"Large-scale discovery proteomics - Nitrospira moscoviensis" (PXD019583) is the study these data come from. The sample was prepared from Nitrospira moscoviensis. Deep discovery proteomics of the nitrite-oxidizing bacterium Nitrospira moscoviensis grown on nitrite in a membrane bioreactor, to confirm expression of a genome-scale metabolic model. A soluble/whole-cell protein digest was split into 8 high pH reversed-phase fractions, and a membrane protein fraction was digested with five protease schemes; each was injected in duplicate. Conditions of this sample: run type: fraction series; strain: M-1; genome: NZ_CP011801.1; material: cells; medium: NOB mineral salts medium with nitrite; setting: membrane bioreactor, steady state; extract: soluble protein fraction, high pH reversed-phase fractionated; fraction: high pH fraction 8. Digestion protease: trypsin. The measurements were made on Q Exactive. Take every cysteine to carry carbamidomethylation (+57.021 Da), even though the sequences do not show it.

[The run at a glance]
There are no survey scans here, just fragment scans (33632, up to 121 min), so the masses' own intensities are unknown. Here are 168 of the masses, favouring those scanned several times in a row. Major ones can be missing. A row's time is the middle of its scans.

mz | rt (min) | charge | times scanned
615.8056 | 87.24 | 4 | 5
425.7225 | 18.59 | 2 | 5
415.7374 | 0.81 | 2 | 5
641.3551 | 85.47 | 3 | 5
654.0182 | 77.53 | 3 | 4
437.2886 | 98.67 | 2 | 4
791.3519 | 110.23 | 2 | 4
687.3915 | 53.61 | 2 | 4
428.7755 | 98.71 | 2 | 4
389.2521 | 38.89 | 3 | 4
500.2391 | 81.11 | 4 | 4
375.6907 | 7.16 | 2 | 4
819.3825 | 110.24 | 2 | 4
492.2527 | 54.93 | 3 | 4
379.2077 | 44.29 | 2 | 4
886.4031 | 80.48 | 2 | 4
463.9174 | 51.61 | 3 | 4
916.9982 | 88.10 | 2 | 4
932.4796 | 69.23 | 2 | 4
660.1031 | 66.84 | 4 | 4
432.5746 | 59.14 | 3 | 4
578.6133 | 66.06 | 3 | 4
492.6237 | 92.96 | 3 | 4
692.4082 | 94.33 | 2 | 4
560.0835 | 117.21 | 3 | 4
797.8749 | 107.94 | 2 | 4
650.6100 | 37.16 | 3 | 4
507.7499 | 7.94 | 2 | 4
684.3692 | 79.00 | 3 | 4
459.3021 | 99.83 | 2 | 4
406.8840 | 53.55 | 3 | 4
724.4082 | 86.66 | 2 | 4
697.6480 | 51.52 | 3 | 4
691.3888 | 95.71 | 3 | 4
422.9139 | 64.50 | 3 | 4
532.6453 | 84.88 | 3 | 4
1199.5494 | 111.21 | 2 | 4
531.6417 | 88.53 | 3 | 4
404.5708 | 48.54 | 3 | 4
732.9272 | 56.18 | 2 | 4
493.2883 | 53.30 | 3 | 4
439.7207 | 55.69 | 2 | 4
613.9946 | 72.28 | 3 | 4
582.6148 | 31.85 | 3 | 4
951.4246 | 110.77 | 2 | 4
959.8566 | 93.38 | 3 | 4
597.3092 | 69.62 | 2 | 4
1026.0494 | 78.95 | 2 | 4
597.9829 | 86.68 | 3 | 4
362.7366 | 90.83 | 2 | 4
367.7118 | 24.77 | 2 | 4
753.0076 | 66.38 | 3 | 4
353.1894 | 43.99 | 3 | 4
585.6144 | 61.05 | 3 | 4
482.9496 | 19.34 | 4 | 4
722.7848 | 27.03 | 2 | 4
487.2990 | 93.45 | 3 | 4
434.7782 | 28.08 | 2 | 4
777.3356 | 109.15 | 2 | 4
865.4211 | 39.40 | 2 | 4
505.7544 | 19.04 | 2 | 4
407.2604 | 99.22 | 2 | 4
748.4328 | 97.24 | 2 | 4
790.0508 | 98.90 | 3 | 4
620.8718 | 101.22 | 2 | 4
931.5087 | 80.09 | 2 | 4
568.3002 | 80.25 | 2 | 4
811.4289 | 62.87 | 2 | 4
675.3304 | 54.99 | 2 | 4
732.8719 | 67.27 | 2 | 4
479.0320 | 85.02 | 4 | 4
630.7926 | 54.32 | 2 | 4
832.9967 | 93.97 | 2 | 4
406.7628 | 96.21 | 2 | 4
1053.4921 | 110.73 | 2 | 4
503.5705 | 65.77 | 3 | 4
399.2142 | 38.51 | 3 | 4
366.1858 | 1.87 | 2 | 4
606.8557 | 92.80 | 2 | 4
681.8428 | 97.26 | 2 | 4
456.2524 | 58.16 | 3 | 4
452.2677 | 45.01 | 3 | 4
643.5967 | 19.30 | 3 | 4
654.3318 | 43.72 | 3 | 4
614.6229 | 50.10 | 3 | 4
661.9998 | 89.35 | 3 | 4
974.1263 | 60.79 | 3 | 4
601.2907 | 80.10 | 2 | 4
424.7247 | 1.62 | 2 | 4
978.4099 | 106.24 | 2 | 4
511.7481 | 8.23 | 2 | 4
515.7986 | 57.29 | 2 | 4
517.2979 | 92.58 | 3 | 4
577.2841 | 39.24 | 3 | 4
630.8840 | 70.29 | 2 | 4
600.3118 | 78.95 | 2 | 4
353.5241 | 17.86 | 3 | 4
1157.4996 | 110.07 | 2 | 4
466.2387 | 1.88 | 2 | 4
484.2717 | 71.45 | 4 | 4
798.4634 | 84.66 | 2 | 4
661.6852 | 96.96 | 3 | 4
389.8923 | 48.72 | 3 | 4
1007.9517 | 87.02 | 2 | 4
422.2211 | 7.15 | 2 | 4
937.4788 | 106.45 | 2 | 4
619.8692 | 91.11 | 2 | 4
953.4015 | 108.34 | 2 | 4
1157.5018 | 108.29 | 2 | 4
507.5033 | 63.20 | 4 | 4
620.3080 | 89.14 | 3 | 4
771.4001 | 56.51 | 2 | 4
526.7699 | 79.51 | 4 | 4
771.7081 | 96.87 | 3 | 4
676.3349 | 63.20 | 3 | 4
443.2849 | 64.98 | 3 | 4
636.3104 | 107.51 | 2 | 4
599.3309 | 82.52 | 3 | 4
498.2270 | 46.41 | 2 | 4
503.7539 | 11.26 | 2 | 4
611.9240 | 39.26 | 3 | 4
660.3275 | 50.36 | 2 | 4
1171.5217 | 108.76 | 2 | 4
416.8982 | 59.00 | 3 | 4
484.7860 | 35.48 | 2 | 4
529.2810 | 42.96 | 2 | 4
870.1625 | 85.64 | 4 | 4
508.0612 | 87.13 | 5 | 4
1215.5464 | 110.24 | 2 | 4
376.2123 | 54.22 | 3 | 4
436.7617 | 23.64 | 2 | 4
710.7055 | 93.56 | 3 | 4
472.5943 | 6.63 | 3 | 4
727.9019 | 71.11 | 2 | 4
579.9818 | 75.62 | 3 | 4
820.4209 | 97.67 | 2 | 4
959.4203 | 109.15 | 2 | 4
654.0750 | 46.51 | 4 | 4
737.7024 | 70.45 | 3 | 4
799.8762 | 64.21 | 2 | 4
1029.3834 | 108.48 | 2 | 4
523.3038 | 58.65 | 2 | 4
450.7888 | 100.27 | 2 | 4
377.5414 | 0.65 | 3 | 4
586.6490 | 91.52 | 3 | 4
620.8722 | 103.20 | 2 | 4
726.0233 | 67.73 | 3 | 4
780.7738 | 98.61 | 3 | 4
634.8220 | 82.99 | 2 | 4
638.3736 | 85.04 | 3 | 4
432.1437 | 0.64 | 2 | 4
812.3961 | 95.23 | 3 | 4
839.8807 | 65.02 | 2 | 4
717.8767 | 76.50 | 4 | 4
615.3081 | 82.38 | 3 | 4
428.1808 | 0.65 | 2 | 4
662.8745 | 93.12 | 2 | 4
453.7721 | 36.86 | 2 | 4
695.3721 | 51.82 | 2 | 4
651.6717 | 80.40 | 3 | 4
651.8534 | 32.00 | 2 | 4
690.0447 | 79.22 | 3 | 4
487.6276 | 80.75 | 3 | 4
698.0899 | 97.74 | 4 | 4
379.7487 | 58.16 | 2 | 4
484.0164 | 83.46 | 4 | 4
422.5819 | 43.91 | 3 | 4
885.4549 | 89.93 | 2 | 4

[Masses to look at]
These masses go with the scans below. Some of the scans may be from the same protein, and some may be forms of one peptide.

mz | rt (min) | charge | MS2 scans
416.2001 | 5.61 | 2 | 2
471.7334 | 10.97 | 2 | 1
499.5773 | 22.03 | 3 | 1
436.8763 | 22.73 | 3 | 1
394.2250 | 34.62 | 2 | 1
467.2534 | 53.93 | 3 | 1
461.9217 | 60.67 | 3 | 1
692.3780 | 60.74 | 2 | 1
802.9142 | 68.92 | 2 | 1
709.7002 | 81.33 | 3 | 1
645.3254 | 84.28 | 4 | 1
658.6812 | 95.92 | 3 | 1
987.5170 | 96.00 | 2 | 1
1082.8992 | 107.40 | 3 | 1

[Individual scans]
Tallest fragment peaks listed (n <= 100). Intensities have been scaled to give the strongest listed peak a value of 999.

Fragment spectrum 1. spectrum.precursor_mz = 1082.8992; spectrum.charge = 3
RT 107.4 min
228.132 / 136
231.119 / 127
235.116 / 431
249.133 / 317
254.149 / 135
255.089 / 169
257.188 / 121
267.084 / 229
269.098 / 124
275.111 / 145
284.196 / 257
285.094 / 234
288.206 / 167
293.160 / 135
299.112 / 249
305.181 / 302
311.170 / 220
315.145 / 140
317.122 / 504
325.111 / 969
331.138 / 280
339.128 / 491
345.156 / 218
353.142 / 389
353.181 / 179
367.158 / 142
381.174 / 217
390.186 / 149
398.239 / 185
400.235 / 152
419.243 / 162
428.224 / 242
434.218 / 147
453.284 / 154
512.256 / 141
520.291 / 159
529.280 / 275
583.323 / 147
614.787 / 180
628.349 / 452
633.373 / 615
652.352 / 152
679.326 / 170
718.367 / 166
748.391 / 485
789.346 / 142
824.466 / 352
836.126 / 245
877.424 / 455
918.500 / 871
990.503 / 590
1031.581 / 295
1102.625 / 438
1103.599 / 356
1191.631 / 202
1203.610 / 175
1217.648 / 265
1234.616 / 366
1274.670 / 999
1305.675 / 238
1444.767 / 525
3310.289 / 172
Top hit: ALVNMVMNSNTAALAEGLGLGDALGLDLTMLR as its M+2 isotope
P(correct): 0.85
Protein: Putative 3-hydroxyisobutyrate dehydrogenase (NITMOv2_2331, A0A0K2GCR0)
Annotation: 1274.670 -> y12; 918.500 -> y8; 633.373 -> y5; 1444.767 -> y14; 748.391 -> y6; 628.349 -> b6; 1102.625 -> y10; 1031.581 -> y9; 529.280 -> b5; 1217.648 -> y11; 284.196 -> b3; 345.156 -> int(VNM); 398.239 -> b4; 288.206 -> y2; 419.243 -> y3; 520.291 -> y4; 512.256 -> b5-NH3; 228.132 -> int(GLG)

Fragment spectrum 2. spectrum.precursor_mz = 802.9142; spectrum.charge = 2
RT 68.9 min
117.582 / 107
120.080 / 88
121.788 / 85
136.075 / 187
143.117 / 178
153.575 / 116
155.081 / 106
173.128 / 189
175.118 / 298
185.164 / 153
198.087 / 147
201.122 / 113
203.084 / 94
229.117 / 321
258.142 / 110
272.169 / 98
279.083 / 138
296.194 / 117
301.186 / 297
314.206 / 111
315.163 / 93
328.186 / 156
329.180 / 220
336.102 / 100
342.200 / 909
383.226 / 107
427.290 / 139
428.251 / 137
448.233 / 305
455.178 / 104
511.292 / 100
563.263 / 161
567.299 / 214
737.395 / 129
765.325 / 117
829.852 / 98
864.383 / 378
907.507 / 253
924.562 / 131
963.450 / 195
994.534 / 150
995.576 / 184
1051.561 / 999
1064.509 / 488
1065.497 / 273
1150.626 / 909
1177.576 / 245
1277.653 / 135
Top hit: ASGIVITVVSDDAAMR
P(correct): 0.99
Protein: Putative 3-hydroxyisobutyrate dehydrogenase (NITMOv2_2331, A0A0K2GCR0)
Annotation: 1064.509 -> y10; 864.383 -> y8; 448.233 -> y4; 175.118 -> y1; 301.186 -> a4; 1177.576 -> y11; 329.180 -> b4; 963.450 -> y9; 563.263 -> y5; 198.087 -> b3-H2O; 427.290 -> int(IVIT); 428.251 -> b5; 765.325 -> y7; 296.194 -> int(VIT-H2O); 314.206 -> int(VIT); 258.142 -> int(SGI)
Another precursor seems to contribute: LDLIVGSGGILSHAPR/2 at m/z 802.95, with 229.117 -> b2; 272.169 -> y2; 342.200 -> b3; 567.299 -> y5; 907.507 -> y9; 994.534 -> y10; 1051.561 -> y11; 1150.626 -> y12

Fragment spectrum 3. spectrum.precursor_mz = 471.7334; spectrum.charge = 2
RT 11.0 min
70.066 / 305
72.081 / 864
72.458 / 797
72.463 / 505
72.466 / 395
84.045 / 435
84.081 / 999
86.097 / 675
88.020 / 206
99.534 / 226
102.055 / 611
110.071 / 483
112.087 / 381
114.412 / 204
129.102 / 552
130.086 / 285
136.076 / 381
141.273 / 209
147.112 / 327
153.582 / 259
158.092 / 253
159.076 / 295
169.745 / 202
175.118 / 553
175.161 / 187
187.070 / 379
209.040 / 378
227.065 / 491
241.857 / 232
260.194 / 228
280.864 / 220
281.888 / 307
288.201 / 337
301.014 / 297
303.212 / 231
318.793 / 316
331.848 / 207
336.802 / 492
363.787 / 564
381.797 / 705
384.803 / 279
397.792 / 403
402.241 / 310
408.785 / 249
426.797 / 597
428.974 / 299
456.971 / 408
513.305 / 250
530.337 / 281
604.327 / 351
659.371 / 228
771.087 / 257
Top hit: [Gln->pyro-Glu]-QDGENLRK
P(correct): 0.80
Protein: Putative (Glutamate-ammonia-ligase) adenylyltransferase, subunit A (Modular protein) (NITMOv2_1289, A0A0K2GAU2), if the peptide is right
Annotation: 84.081 -> immonium K-NH3; 86.097 -> immonium L/I; 102.055 -> immonium E; 129.102 -> y1-H2O; 227.065 -> b2; 84.045 -> a1; 112.087 -> immonium R-NH3; 147.112 -> y1; 130.086 -> y1-NH3; 530.337 -> y4; 513.305 -> y4-NH3; 303.212 -> y2; 659.371 -> y5

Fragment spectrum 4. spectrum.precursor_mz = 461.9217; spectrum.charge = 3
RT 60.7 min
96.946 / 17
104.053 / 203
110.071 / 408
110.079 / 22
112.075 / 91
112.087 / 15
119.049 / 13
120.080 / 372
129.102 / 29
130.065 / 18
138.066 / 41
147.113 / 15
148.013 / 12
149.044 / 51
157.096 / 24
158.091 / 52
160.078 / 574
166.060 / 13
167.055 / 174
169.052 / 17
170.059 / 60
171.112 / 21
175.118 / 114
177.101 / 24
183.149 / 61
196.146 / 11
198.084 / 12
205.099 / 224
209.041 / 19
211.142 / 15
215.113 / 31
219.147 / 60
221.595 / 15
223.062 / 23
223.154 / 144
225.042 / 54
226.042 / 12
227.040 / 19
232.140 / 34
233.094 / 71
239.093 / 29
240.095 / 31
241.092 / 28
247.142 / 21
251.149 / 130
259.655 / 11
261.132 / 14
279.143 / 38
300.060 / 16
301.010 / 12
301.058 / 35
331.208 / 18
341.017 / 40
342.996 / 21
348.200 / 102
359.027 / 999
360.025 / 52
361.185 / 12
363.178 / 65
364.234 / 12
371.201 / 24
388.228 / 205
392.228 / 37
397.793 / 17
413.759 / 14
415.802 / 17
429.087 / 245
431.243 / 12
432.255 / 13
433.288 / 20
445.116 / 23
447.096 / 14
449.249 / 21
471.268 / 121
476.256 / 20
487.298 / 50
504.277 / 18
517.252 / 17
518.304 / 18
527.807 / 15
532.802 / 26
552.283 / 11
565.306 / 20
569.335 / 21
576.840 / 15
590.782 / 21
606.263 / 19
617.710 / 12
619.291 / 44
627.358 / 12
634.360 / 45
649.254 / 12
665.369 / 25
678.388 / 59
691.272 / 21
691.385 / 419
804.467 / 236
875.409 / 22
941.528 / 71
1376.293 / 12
Top hit: MTPLHIGFVGVGR
P(correct): 0.99
Protein: Putative 3-hydroxyisobutyrate dehydrogenase (NITMOv2_2331, A0A0K2GCR0)
Annotation: 691.385 -> y7; 110.071 -> immonium H; 120.080 -> immonium F; 804.467 -> y8; 205.099 -> a2; 388.228 -> y4; 104.053 -> immonium M; 471.268 -> y9²⁺; 175.118 -> y1; 348.200 -> int(PLH); 941.528 -> y9; 233.094 -> b2; 158.091 -> y1-NH3; 487.298 -> y5; 634.360 -> y6; 232.140 -> y2; 215.113 -> y2-NH3; 665.369 -> int(PLHIGF); 371.201 -> y4-NH3; 449.249 -> int(TPLH); 331.208 -> y3; 518.304 -> int(PLHIG); 112.087 -> immonium R-NH3; 527.807 -> y10²⁺; 361.185 -> int(GFVG); 364.234 -> int(LHI)

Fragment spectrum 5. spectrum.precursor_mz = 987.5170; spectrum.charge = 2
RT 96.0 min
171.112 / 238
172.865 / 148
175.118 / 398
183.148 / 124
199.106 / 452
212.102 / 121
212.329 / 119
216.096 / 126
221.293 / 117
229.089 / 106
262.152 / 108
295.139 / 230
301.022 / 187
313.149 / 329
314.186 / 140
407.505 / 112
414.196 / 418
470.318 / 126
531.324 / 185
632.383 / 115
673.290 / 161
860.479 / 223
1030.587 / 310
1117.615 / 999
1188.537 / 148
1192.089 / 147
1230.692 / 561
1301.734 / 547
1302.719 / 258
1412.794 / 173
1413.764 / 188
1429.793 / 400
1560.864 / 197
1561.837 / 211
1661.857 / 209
Top hit: TPNTMQALSGLVETGLVSR
P(correct): 0.99
Protein: Putative (Glutamate-ammonia-ligase) adenylyltransferase, subunit A (Modular protein) (NITMOv2_1289, A0A0K2GAU2)
Annotation: 1117.615 -> y11; 1230.692 -> y12; 1301.734 -> y13; 199.106 -> b2; 414.196 -> b4; 1429.793 -> y14; 175.118 -> y1; 313.149 -> b3; 1030.587 -> y10; 171.112 -> a2; 295.139 -> b3-H2O; 860.479 -> y8; 1661.857 -> y16; 531.324 -> y5; 673.290 -> b6; 216.096 -> int(NT); 212.102 -> int(PN); 262.152 -> y2

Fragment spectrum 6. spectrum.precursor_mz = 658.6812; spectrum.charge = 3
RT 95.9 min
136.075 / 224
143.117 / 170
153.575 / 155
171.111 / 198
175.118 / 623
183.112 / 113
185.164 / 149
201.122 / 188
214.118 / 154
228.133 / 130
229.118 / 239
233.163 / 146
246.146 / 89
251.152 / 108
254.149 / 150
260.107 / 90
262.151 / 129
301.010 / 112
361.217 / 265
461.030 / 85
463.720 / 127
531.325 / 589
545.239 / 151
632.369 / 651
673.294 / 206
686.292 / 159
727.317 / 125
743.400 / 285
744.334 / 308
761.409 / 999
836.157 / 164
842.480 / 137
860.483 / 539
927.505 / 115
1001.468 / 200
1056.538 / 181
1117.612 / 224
The same neutral mass as scan 5, at another charge and at about the same time. The peaks in common include that scan's b6, y1, y2, y5, y8 and y11.
Top hit: TPNTMQALSGLVETGLVSR
P(correct): 0.99
Protein: Putative (Glutamate-ammonia-ligase) adenylyltransferase, subunit A (Modular protein) (NITMOv2_1289, A0A0K2GAU2)
Annotation: 761.409 -> y7; 632.369 -> y6; 175.118 -> y1; 531.325 -> y5; 860.483 -> y8; 744.334 -> b7; 743.400 -> y7-H2O; 361.217 -> y3; 229.118 -> int(VE); 1117.612 -> y11; 673.294 -> b6; 1001.468 -> b10; 171.111 -> a2; 201.122 -> int(LS); 545.239 -> b5; 842.480 -> y8-H2O; 262.151 -> y2; 727.317 -> b7-NH3; 183.112 -> int(LS-H2O); 260.107 -> int(MQ)

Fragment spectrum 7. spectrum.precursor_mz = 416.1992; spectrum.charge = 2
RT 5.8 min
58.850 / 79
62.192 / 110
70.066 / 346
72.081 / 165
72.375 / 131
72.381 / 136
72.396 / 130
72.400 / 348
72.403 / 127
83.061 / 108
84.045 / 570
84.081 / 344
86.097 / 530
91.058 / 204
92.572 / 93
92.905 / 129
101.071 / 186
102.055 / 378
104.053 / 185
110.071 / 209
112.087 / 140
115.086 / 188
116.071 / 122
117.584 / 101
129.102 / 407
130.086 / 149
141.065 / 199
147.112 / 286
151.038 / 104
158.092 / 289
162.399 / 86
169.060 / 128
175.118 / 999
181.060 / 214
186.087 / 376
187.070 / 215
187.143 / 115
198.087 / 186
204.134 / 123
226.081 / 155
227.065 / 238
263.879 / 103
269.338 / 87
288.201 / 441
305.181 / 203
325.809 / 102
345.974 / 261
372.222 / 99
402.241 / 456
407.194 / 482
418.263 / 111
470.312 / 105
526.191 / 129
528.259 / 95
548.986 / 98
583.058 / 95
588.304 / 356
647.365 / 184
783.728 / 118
Top hit: QDGENLR
P(correct): 0.65
Protein: Putative (Glutamate-ammonia-ligase) adenylyltransferase, subunit A (Modular protein) (NITMOv2_1289, A0A0K2GAU2), if the peptide is right
Annotation: 175.118 -> y1; 84.045 -> immonium E-H2O; 86.097 -> immonium L/I; 407.194 -> p-H2O²⁺; 402.241 -> y3; 288.201 -> y2; 102.055 -> immonium E; 588.304 -> y5; 158.092 -> y1-NH3; 227.065 -> b2-NH3; 101.071 -> a1; 226.081 -> b2-H2O; 112.087 -> immonium R-NH3; 526.191 -> b5-H2O

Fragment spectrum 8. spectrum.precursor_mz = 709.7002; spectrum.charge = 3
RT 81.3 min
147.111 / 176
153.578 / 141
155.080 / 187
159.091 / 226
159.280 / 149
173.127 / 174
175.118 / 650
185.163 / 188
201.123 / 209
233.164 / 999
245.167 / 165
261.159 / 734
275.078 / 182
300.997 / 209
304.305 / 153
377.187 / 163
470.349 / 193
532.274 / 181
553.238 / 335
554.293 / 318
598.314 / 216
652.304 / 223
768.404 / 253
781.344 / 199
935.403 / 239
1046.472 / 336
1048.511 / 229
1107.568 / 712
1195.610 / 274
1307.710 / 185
Top hit: LFINCATLSPEIHVDIER
P(correct): 0.90
Protein: Putative 3-hydroxyisobutyrate dehydrogenase (NITMOv2_2331, A0A0K2GCR0)
Annotation: 233.164 -> a2; 261.159 -> b2; 1107.568 -> y9; 175.118 -> y1; 554.293 -> y9²⁺; 768.404 -> y6; 201.123 -> int(LS); 1307.710 -> y11; 275.078 -> int(NC); 532.274 -> y4; 173.127 -> int(LS-CO)

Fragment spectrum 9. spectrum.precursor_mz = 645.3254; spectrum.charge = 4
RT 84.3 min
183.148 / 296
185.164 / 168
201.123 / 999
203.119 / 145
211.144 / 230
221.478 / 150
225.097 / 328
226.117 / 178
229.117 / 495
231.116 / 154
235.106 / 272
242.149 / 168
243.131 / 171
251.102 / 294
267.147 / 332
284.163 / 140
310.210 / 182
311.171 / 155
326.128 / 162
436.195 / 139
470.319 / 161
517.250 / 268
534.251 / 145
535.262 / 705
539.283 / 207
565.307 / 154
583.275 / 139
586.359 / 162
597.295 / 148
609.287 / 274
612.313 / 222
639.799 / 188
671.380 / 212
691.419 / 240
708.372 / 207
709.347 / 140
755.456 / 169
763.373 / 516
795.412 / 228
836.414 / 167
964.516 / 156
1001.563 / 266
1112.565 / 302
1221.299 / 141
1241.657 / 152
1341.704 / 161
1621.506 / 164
Top hit: HSPGGVIDIEYAVQYLQVMHGHK
P(correct): 0.90
Protein: Putative (Glutamate-ammonia-ligase) adenylyltransferase, subunit A (Modular protein) (NITMOv2_1289, A0A0K2GAU2)
Annotation: 535.262 -> b6; 763.373 -> b8; 267.147 -> y2-NH3; 225.097 -> b2; 1112.565 -> y9; 609.287 -> y5; 517.250 -> b6-H2O; 612.313 -> y10-NH3²⁺; 539.283 -> int(PGGVID); 708.372 -> y6; 836.414 -> y7; 326.128 -> int(MHG); 311.171 -> int(PGGV); 231.116 -> y4-NH3²⁺; 436.195 -> b5

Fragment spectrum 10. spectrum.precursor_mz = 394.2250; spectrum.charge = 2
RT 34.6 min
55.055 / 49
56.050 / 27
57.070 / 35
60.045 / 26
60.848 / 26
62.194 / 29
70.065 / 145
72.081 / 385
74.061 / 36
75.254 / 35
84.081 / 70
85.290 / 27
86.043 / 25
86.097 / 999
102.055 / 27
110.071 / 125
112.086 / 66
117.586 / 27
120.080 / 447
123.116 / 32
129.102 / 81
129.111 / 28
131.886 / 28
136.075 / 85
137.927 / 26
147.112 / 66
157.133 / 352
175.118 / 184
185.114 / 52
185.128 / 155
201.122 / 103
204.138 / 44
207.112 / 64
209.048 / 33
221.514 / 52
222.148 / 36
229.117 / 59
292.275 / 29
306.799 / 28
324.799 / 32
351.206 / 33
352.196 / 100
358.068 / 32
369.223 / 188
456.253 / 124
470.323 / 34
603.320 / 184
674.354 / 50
Top hit: LAFSPPR
P(correct): 0.99
Protein: DUF218 domain-containing protein (NITMOv2_4013, A0A0K2GIF6)
Annotation: 86.097 -> immonium L/I; 120.080 -> immonium F; 157.133 -> a2; 369.223 -> y3; 603.320 -> y5; 175.118 -> y1; 185.128 -> b2; 70.065 -> immonium P; 456.253 -> y4; 352.196 -> y3-NH3; 112.086 -> immonium R-NH3; 674.354 -> y6; 129.111 -> immonium R; 60.045 -> immonium S

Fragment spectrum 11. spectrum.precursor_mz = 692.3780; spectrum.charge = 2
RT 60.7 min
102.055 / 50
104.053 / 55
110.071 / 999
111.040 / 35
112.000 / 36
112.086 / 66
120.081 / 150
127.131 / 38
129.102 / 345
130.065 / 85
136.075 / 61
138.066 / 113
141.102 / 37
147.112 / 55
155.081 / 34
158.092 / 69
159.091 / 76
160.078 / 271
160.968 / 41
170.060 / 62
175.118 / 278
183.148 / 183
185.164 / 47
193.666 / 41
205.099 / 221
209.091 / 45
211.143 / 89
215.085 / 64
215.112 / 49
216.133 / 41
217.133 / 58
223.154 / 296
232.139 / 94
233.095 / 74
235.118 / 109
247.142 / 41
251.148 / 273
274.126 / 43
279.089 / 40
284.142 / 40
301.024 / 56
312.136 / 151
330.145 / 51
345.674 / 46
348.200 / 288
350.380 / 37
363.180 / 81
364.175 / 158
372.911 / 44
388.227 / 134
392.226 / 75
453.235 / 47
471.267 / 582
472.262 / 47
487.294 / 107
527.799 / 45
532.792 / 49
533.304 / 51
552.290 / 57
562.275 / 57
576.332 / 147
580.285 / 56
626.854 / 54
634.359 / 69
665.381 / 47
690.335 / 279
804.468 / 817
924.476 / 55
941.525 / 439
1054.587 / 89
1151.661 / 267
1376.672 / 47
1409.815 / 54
The same neutral mass as scan 4, at another charge and at about the same time. The peaks in common include scan 4's y2, y4, y5, y6, y8, y9, y9²⁺ and y10²⁺.
Top hit: MTPLHIGFVGVGR
P(correct): 0.99
Protein: Putative 3-hydroxyisobutyrate dehydrogenase (NITMOv2_2331, A0A0K2GCR0)
Annotation: 110.071 -> immonium H; 804.468 -> y8; 471.267 -> y9²⁺; 941.525 -> y9; 223.154 -> int(LH-CO); 348.200 -> int(PLH); 175.118 -> y1; 251.148 -> int(LH); 1151.661 -> y11; 205.099 -> a2; 183.148 -> int(PL-CO); 312.136 -> b3-H2O; 120.081 -> immonium F; 576.332 -> y11²⁺; 388.227 -> y4; 487.294 -> y5; 232.139 -> y2; 211.143 -> int(PL); 233.095 -> b2; 634.359 -> y6; 158.092 -> y1-NH3; 112.086 -> immonium R-NH3; 215.085 -> b2-H2O; 552.290 -> a5; 562.275 -> b5-H2O; 580.285 -> b5; 104.053 -> immonium M; 626.854 -> y12²⁺; 330.145 -> b3; 215.112 -> y2-NH3; 527.799 -> y10²⁺; 247.142 -> int(FV)

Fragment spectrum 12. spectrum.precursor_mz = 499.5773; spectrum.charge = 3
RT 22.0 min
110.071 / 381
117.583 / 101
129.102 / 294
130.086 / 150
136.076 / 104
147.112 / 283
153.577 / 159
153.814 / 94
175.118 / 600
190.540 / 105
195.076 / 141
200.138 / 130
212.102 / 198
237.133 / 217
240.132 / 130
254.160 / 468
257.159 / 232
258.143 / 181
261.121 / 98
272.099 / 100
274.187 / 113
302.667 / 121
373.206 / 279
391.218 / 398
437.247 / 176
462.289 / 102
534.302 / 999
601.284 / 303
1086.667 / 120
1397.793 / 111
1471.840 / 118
Top hit: RPHVNEDDPYVR
P(correct): 0.99
Protein: Ribonuclease VapC (vapC, A0A0K2GIF1)
Annotation: 534.302 -> y4; 175.118 -> y1; 254.160 -> b2; 391.218 -> b3; 110.071 -> immonium H; 373.206 -> b3-H2O; 257.159 -> y2-NH3; 237.133 -> b2-NH3; 437.247 -> y3; 302.667 -> b5²⁺; 274.187 -> y2; 136.076 -> immonium Y; 261.121 -> int(PY)

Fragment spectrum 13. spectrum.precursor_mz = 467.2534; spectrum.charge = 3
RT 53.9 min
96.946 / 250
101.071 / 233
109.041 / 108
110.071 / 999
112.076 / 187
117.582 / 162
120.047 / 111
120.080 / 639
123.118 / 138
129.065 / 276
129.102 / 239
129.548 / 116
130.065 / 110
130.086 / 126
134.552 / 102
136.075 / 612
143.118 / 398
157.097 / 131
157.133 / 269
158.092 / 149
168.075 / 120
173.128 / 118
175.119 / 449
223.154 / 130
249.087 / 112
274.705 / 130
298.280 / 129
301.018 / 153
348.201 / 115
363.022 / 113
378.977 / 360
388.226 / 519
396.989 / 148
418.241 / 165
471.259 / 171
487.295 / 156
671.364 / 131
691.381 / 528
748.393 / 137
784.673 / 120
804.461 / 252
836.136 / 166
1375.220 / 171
Against scan 4, the neutral mass is about 16.00 Da heavier. Recurring here: that scan's y1, y4, y5, y7, y8 and y9²⁺. Shifted by that mass: scan 4's b2 to 249.087.
Top hit: M[Oxidation]TPLHIGFVGVGR
P(correct): 0.99
Protein: Putative 3-hydroxyisobutyrate dehydrogenase (NITMOv2_2331, A0A0K2GCR0)
Annotation: 110.071 -> immonium H; 120.080 -> immonium F; 691.381 -> y7; 388.226 -> y4; 175.119 -> y1; 804.461 -> y8; 129.102 -> int(VG-CO); 471.259 -> y9²⁺; 418.241 -> y12³⁺; 487.295 -> y5; 158.092 -> y1-NH3; 157.097 -> int(VG); 348.201 -> int(PLH); 249.087 -> b2; 120.047 -> a1

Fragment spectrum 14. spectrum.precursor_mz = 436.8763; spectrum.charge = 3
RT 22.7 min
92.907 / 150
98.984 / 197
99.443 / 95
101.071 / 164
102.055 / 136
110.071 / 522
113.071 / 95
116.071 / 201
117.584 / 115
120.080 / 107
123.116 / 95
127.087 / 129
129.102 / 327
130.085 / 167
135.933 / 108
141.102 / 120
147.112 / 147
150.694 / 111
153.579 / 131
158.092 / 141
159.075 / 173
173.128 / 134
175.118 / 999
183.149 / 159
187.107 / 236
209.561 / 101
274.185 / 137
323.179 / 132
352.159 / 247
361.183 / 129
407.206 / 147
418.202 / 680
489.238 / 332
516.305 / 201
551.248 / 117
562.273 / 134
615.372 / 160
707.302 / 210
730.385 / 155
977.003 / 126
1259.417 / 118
Top hit: VDHPEELAGADR
P(correct): 0.99
Protein: Putative transcriptional regulator, XRE family (NITMOv2_3044, A0A0K2GF29)
Annotation: 175.118 -> y1; 418.202 -> y4; 110.071 -> immonium H; 489.238 -> y5; 352.159 -> b3; 187.107 -> a2; 707.302 -> b6; 158.092 -> y1-NH3; 102.055 -> immonium E; 361.183 -> y3

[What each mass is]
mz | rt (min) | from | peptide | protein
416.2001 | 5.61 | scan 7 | QDGENLR (uncertain) | Putative (Glutamate-ammonia-ligase) adenylyltransferase, subunit A (Modular protein) (A0A0K2GAU2), if the peptide is right
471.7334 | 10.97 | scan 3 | [Gln->pyro-Glu]-QDGENLRK (uncertain) | Putative (Glutamate-ammonia-ligase) adenylyltransferase, subunit A (Modular protein) (A0A0K2GAU2), if the peptide is right
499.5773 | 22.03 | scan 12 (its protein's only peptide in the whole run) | RPHVNEDDPYVR | vapC (rests on one peptide)
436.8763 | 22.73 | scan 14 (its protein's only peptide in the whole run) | VDHPEELAGADR | Putative transcriptional regulator, XRE family (A0A0K2GF29) (rests on one peptide)
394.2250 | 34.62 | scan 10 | LAFSPPR | DUF218 domain-containing protein (A0A0K2GIF6)
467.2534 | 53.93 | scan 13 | M[Oxidation]TPLHIGFVGVGR | Putative 3-hydroxyisobutyrate dehydrogenase (A0A0K2GCR0)
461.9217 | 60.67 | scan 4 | MTPLHIGFVGVGR | Putative 3-hydroxyisobutyrate dehydrogenase (A0A0K2GCR0)
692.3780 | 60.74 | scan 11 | MTPLHIGFVGVGR | Putative 3-hydroxyisobutyrate dehydrogenase (A0A0K2GCR0)
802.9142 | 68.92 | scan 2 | ASGIVITVVSDDAAMR | Putative 3-hydroxyisobutyrate dehydrogenase (A0A0K2GCR0)
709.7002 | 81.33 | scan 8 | LFINCATLSPEIHVDIER | Putative 3-hydroxyisobutyrate dehydrogenase (A0A0K2GCR0)
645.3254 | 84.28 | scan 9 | HSPGGVIDIEYAVQYLQVMHGHK | Putative (Glutamate-ammonia-ligase) adenylyltransferase, subunit A (Modular protein) (A0A0K2GAU2)
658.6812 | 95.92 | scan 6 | TPNTMQALSGLVETGLVSR | Putative (Glutamate-ammonia-ligase) adenylyltransferase, subunit A (Modular protein) (A0A0K2GAU2)
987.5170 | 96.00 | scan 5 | TPNTMQALSGLVETGLVSR | Putative (Glutamate-ammonia-ligase) adenylyltransferase, subunit A (Modular protein) (A0A0K2GAU2)
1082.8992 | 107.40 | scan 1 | ALVNMVMNSNTAALAEGLGLGDALGLDLTMLR as its M+2 isotope | Putative 3-hydroxyisobutyrate dehydrogenase (A0A0K2GCR0)

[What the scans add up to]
- Scans 1, 2, 4, 8, 11 and 13: 4 peptides of Putative 3-hydroxyisobutyrate dehydrogenase (NITMOv2_2331, A0A0K2GCR0). These scans cover residues 1-13, 61-76, 95-112 and 177-208 of its 296 residues.
- Scans 5, 6 and 9: 2 peptides of Putative (Glutamate-ammonia-ligase) adenylyltransferase, subunit A (Modular protein) (NITMOv2_1289, A0A0K2GAU2). These scans cover residues 622-644 and 650-668 of its 751 residues. Scans 3 and 7 may belong here too.